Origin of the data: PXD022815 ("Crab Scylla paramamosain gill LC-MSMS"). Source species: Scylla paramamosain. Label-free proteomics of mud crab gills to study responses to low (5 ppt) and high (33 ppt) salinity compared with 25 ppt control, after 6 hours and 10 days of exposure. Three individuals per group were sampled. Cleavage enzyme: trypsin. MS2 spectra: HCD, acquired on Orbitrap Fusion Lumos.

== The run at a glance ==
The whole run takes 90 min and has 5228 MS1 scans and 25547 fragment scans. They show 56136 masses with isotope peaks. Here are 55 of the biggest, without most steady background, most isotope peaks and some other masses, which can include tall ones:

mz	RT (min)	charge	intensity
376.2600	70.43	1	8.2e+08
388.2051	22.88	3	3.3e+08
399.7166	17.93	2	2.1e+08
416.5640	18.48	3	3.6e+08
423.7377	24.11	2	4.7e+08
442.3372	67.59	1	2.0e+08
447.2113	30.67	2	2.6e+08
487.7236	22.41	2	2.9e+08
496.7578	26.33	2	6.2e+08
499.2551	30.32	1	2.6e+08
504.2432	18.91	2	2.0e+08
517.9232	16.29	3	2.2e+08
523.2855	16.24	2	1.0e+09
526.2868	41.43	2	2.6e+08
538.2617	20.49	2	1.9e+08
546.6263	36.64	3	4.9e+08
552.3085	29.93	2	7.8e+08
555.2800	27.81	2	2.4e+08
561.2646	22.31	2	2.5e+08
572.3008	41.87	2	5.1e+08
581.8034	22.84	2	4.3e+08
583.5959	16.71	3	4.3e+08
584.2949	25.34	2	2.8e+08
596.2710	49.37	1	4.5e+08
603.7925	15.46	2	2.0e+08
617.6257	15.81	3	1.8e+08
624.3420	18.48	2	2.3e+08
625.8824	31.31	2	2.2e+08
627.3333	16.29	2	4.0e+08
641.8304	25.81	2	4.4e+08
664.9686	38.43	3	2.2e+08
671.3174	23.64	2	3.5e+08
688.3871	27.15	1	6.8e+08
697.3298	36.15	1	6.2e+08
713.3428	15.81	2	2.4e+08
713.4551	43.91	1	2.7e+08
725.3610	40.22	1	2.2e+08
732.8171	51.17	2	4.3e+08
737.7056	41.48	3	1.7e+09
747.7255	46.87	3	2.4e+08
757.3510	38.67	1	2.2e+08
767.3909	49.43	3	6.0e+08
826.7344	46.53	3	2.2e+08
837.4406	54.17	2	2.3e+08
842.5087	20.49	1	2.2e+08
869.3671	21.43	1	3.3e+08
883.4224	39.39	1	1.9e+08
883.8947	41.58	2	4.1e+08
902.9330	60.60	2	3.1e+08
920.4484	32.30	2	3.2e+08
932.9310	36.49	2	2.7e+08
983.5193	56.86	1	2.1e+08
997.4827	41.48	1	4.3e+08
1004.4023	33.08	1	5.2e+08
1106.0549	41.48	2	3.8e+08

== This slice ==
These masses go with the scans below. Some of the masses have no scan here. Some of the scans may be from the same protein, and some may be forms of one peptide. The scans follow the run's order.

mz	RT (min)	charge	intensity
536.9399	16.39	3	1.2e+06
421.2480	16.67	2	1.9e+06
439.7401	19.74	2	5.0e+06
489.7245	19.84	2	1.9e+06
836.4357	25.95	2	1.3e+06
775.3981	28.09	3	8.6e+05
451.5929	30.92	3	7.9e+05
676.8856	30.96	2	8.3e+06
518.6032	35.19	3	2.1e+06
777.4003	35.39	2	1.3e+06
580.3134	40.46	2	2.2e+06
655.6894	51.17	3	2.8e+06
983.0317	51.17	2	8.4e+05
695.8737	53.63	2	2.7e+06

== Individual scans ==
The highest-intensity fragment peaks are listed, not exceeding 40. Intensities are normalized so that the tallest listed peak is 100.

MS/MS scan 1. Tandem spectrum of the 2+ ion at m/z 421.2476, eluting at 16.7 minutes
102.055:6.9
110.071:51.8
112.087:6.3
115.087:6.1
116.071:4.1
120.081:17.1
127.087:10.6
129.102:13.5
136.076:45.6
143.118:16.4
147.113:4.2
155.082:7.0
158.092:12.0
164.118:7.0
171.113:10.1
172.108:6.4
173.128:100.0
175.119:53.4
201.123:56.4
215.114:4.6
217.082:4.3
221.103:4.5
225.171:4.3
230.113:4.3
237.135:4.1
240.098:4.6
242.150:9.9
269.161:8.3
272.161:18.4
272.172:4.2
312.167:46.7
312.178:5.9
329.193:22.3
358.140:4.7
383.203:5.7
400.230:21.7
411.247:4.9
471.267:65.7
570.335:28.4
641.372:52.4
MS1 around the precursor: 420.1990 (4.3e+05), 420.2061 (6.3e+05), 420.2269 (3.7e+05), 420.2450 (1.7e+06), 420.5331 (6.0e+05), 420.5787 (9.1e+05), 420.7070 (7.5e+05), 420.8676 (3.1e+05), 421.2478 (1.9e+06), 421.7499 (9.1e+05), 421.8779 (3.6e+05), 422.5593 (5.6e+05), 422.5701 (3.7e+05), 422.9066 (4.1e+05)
Proposed sequence: SLAVAAPGR
Confidence: very strong, 99%
Protein: Laminin subunit gamma-1 (O3P69_006102, A0AAW0U5X4)
Marked peaks: 112.087 imm R-17, 127.087 PG-28 internal, 143.118 AV-28 internal, 155.082 PG internal, 158.092 y1-17, 171.113 AV internal, 173.128 a2, 175.119 y1, 201.123 b2, 215.114 y2-17, 242.150 AVA internal, 272.161 b3, 312.167 y3-17, 329.193 y3, 383.203 y4-17, 400.230 y4, 471.267 y5, 570.335 y6, 641.372 y7

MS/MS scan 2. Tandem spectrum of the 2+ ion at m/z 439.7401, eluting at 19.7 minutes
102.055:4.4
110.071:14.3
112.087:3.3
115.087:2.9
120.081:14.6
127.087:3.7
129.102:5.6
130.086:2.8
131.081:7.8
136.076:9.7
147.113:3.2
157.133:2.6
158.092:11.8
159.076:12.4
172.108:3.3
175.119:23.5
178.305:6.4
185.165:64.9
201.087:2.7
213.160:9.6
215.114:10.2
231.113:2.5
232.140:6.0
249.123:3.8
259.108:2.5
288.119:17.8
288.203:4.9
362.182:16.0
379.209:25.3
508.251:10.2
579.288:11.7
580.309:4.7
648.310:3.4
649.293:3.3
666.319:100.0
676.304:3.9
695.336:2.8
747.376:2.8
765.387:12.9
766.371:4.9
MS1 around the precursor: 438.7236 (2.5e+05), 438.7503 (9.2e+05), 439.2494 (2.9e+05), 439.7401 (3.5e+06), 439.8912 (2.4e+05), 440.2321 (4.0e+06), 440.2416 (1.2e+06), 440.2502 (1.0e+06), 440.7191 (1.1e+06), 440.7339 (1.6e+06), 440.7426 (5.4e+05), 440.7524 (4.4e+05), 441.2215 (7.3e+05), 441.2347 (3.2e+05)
Proposed sequence: LVSAEFGR
Confidence: very strong, 99%
Protein: Spectrin beta chain (O3P69_005118, A0AAW0UD94)
Marked peaks: 102.055 imm E, 112.087 imm R-17, 120.081 imm F, 131.081 SA-28 internal, 158.092 y1-17, 159.076 SA internal, 175.119 y1, 185.165 a2, 201.087 AE internal, 213.160 b2, 215.114 y2-17, 232.140 y2, 288.119 SAE internal, 362.182 y3-17, 379.209 y3, 508.251 y4, 579.288 y5, 648.310 y6-18, 649.293 y6-17, 666.319 y6, 747.376 y7-18, 765.387 y7

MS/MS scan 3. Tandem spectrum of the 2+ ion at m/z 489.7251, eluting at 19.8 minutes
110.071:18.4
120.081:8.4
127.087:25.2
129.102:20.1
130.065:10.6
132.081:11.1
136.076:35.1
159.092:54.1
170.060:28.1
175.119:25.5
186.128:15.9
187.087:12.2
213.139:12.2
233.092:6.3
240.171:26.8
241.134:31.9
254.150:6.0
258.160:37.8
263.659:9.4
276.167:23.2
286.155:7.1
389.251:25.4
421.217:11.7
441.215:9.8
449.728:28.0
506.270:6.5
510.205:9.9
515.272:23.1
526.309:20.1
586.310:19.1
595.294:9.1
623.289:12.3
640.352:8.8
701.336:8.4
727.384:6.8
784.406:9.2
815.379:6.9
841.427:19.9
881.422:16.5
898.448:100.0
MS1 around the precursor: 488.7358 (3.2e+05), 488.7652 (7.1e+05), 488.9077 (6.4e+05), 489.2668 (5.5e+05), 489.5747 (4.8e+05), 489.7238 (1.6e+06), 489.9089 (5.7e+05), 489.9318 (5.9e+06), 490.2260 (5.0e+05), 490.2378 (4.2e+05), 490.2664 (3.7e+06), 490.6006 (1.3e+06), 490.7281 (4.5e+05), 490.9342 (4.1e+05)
Proposed sequence: YNDAPWGR
Confidence: strong, 90%
Protein: Laminin subunit gamma-1 (O3P69_006102, A0AAW0U5X4)
Marked peaks: 136.076 imm Y, 159.092 imm W, 175.119 y1, 515.272 y4, 586.310 y5, 701.336 y6, 815.379 y7

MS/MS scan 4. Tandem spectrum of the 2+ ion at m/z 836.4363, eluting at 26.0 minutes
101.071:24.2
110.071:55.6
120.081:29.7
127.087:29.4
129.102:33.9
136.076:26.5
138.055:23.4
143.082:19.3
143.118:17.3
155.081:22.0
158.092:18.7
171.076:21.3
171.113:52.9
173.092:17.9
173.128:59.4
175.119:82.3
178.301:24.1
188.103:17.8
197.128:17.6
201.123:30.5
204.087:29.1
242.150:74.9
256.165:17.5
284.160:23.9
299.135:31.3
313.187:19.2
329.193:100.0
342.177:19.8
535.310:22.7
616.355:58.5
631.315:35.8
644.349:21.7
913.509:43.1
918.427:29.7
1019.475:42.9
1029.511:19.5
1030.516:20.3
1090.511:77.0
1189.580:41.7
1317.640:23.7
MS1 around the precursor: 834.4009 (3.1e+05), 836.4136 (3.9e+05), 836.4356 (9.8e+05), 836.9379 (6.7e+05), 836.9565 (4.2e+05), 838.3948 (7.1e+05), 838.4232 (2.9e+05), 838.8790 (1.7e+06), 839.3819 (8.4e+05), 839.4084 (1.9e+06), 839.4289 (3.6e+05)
Proposed sequence: VAALQVATSAEGSAGPSR
Confidence: very strong, 99%
Protein: Spectrin beta chain (O3P69_005118, A0AAW0UD94)
Marked peaks: 101.071 imm Q, 143.118 a2, 158.092 y1-17, 171.113 b2, 175.119 y1, 242.150 b3, 256.165 AAL internal, 313.187 ALQ internal, 342.177 y3-17, 631.315 y7, 918.427 y10, 1019.475 y11, 1090.511 y12, 1189.580 y13, 1317.640 y14

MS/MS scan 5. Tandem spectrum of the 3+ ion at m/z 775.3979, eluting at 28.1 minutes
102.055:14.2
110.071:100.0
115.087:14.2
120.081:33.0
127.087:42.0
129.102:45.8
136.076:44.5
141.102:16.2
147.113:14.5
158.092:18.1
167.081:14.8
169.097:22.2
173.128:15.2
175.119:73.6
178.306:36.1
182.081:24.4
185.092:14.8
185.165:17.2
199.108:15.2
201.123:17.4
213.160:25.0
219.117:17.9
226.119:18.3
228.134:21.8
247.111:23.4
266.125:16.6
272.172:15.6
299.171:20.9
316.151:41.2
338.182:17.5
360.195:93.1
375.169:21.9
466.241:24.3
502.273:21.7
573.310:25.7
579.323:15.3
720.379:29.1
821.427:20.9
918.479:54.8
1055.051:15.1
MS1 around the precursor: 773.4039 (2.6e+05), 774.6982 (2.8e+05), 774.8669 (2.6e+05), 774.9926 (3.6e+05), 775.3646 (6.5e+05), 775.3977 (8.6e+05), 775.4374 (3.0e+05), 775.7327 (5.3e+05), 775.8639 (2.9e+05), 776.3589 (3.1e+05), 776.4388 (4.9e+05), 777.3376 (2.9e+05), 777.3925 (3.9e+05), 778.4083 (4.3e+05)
Proposed sequence: GSAPSTPRPPSTPATPTFAAAGAGR via the M+1 peak
Confidence: strong, 90%
Protein: Spectrin beta chain (O3P69_005118, A0AAW0UD94)
Marked peaks: 120.081 imm F, 158.092 y1-17, 175.119 y1, 360.195 y4, 502.273 y6, 573.310 y7, 720.379 y8, 821.427 y9, 918.479 y10

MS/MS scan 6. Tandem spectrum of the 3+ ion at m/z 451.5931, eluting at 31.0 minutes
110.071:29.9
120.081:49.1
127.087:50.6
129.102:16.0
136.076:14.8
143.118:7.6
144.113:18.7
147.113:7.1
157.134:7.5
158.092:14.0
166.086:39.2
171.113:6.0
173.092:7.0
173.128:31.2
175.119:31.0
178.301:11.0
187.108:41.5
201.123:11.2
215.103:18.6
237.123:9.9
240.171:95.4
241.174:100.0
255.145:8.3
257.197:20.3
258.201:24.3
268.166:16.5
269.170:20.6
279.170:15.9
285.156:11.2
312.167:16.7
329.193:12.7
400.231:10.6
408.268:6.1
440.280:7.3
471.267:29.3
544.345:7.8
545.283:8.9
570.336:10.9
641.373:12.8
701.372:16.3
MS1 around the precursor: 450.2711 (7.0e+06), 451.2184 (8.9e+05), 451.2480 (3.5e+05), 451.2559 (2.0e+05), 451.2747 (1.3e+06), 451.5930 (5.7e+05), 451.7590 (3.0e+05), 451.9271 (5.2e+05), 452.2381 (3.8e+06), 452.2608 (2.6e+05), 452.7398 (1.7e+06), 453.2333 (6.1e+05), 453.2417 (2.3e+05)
Relative to scan 1, this peptide measures about 511.28 Da heavier. Shared peaks include that scan's y1, y3, y4, y5, y6 and y7.
Proposed sequence: NAVVQSLAVAAPGR
Confidence: very strong, 99%
Protein: Laminin subunit gamma-1 (O3P69_006102, A0AAW0U5X4)
Marked peaks: 158.092 a2, 175.119 y1, 285.156 b3, 312.167 y3-17, 329.193 y3, 400.231 y4, 471.267 y5, 570.336 y6, 641.373 y7

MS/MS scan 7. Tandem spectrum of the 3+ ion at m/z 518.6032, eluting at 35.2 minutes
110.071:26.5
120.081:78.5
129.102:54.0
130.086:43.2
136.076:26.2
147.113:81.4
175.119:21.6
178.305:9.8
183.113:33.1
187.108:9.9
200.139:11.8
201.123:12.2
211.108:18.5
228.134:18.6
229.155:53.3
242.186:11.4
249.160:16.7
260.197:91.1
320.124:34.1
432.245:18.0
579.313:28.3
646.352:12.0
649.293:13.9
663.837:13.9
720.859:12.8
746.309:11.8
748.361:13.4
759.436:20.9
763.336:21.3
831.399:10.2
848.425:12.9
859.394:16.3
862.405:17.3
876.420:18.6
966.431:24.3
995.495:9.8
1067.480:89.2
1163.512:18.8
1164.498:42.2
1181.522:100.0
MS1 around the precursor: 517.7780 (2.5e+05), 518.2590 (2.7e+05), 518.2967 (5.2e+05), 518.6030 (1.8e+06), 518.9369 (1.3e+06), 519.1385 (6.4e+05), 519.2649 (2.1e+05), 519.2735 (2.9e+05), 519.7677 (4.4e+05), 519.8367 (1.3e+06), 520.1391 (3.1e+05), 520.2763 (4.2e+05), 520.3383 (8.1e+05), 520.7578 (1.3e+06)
Proposed sequence: LNTFRDEVFGDIK
Confidence: very strong, 99%
Protein: Laminin subunit gamma-1 (O3P69_006102, A0AAW0U5X4)
Marked peaks: 120.081 imm F, 129.102 y1-18, 130.086 y1-17, 147.113 y1, 200.139 a2, 211.108 b2-17, 228.134 b2, 242.186 y2-18, 260.197 y2, 320.124 FGD internal, 432.245 y4, 579.313 y5, 663.837 y11^2+, 720.859 y12^2+, 848.425 a7, 859.394 b7-17, 876.420 b7

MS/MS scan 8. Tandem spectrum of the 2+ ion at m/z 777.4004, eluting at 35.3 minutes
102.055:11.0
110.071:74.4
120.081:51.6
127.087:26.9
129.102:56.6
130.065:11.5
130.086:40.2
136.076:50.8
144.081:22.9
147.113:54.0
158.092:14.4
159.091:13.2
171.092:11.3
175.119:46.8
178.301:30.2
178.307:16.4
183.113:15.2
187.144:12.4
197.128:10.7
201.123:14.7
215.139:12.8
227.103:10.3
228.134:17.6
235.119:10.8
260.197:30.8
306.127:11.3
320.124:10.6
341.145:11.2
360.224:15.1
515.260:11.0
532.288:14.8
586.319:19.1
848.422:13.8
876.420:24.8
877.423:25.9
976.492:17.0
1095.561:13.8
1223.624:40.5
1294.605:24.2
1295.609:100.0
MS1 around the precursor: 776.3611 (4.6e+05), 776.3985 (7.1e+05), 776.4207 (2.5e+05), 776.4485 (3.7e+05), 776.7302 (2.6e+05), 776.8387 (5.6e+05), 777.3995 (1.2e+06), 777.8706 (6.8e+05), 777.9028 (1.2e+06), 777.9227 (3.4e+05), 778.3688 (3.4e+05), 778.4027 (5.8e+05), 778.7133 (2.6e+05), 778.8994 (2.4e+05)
The same neutral mass as scan 7, in a different charge state and at about the same time. Shared peaks include scan 7's b2, b7, y1 and y2.
Proposed sequence: LNTFRDEVFGDIK
Confidence: strong, 90%
Protein: Laminin subunit gamma-1 (O3P69_006102, A0AAW0U5X4)
Marked peaks: 102.055 imm E, 120.081 imm F, 129.102 y1-18, 130.086 y1-17, 147.113 y1, 228.134 b2, 260.197 y2, 320.124 FGD internal, 848.422 a7, 876.420 b7, 877.423 b7 iso1, 1294.605 b11

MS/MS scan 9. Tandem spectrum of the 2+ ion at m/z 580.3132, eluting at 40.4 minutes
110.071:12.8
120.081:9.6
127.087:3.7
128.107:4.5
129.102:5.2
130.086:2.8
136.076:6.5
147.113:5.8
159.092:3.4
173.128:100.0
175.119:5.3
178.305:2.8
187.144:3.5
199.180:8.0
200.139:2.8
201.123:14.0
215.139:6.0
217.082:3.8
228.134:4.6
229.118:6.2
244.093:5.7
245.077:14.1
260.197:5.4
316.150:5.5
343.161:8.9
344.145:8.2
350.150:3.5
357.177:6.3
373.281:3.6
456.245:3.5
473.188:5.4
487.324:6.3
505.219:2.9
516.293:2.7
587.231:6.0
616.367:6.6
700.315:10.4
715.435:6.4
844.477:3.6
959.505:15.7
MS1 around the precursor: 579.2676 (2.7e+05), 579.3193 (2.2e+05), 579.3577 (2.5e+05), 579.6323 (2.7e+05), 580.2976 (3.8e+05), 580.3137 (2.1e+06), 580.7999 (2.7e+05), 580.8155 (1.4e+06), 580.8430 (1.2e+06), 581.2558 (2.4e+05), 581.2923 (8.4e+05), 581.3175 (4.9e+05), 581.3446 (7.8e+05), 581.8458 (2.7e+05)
Proposed sequence: SIDEVENLIK
Confidence: very strong, 99%
Protein: Spectrin beta chain (O3P69_005118, A0AAW0UD94)
Marked peaks: 129.102 y1-18, 130.086 y1-17, 147.113 y1, 173.128 a2, 200.139 NL-28 internal, 201.123 b2, 217.082 DE-28 internal, 228.134 NL internal, 229.118 ID internal, 244.093 EN internal, 245.077 DE internal, 260.197 y2, 316.150 b3, 343.161 VEN internal, 344.145 DEV internal, 357.177 ENL internal, 373.281 y3, 456.245 VENL internal, 473.188 DEVE internal, 487.324 y4, 616.367 y5, 715.435 y6, 844.477 y7, 959.505 y8

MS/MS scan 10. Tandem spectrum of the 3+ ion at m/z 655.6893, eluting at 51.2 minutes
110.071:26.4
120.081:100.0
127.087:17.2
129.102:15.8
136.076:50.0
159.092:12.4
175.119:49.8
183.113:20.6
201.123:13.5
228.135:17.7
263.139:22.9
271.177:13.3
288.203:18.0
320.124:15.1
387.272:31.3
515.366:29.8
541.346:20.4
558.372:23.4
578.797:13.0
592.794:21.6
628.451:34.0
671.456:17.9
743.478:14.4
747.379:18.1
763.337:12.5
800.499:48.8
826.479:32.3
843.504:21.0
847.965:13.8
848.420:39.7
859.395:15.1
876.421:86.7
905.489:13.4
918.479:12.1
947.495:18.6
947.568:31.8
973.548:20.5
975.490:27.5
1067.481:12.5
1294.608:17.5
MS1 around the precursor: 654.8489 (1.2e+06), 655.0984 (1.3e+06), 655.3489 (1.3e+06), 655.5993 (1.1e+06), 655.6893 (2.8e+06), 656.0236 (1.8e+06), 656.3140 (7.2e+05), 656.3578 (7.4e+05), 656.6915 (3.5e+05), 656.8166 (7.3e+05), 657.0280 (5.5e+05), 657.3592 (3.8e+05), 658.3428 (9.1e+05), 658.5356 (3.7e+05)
Against scan 7, the neutral mass is about 411.26 Da heavier. Recurring here: that scan's b2 and b7. Shifted by that mass: that scan's y1 to 558.372 (y4 here), y2 to 671.456 (y5 here), y4 to 843.504 (y7 here).
Proposed sequence: LNTFRDEVFGDIK(carb)VLR
Confidence: strong, 90%
Protein: Laminin subunit gamma-1 (O3P69_006102, A0AAW0U5X4)
Marked peaks: 120.081 imm F, 175.119 y1, 228.135 b2, 271.177 y2-17, 288.203 y2, 320.124 FGD internal, 387.272 y3, 541.346 y4-17, 558.372 y4, 671.456 y5, 747.379 b6, 826.479 y7-17, 843.504 y7, 859.395 b7-17, 876.421 b7, 947.495 a8, 973.548 y8-17, 975.490 b8, 1294.608 b11

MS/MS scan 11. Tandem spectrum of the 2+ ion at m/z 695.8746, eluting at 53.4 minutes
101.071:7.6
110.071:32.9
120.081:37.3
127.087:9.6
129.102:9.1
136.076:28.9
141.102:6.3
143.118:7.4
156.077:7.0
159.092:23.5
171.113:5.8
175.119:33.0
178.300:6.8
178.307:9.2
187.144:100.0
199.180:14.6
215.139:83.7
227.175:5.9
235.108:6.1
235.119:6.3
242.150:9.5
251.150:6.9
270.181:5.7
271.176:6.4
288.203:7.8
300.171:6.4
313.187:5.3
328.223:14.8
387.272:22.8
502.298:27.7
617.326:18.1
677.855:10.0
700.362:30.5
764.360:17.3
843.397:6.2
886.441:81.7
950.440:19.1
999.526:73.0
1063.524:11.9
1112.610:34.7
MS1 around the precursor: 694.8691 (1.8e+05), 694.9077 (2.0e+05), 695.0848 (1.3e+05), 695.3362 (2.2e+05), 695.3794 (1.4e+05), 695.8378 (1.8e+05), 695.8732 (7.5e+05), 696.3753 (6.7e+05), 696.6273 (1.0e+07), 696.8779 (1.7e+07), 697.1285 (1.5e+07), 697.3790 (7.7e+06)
Proposed sequence: TLILWM(ox)DDVIR
Confidence: very strong, 99%
Protein: Spectrin beta chain (O3P69_005118, A0AAW0UD94)
Marked peaks: 159.092 imm W, 175.119 y1, 187.144 a2, 199.180 LI-28 internal, 215.139 b2, 227.175 LI internal, 271.176 y2-17, 288.203 y2, 300.171 LW internal, 328.223 b3, 387.272 y3, 502.298 y4, 617.326 y5, 700.362 y6-64, 764.360 y6, 886.441 y7-64, 950.440 y7, 999.526 y8-64, 1063.524 y8, 1112.610 y9-64

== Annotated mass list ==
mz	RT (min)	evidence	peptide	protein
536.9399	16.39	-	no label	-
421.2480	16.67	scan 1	SLAVAAPGR	Laminin subunit gamma-1 (A0AAW0U5X4)
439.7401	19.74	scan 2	LVSAEFGR	Spectrin beta chain (A0AAW0UD94)
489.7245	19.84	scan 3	YNDAPWGR	Laminin subunit gamma-1 (A0AAW0U5X4)
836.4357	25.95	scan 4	VAALQVATSAEGSAGPSR	Spectrin beta chain (A0AAW0UD94)
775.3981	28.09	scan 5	GSAPSTPRPPSTPATPTFAAAGAGR via the M+1 peak	Spectrin beta chain (A0AAW0UD94)
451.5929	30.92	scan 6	NAVVQSLAVAAPGR	Laminin subunit gamma-1 (A0AAW0U5X4)
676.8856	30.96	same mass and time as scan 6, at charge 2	NAVVQSLAVAAPGR	Laminin subunit gamma-1 (A0AAW0U5X4)
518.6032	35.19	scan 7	LNTFRDEVFGDIK	Laminin subunit gamma-1 (A0AAW0U5X4)
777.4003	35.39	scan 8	LNTFRDEVFGDIK	Laminin subunit gamma-1 (A0AAW0U5X4)
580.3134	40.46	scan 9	SIDEVENLIK	Spectrin beta chain (A0AAW0UD94)
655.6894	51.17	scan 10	LNTFRDEVFGDIK(carb)VLR	Laminin subunit gamma-1 (A0AAW0U5X4)
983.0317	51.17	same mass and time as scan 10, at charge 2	LNTFRDEVFGDIK(carb)VLR	Laminin subunit gamma-1 (A0AAW0U5X4)
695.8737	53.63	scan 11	TLILWM(ox)DDVIR	Spectrin beta chain (A0AAW0UD94)

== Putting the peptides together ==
- Scans 1, 3, 6, 7, 8 and 10: 5 peptides of Laminin subunit gamma-1 (O3P69_006102, A0AAW0U5X4). These scans cover residues 277-292, 348-355 and 575-588 of its 1654 residues.
- Scans 2, 4, 5, 9 and 11: 5 peptides of Spectrin beta chain (O3P69_005118, A0AAW0UD94). These scans cover residues 1923-1933, 2041-2058, 2174-2198 and 2375-2392 of its 2417 residues.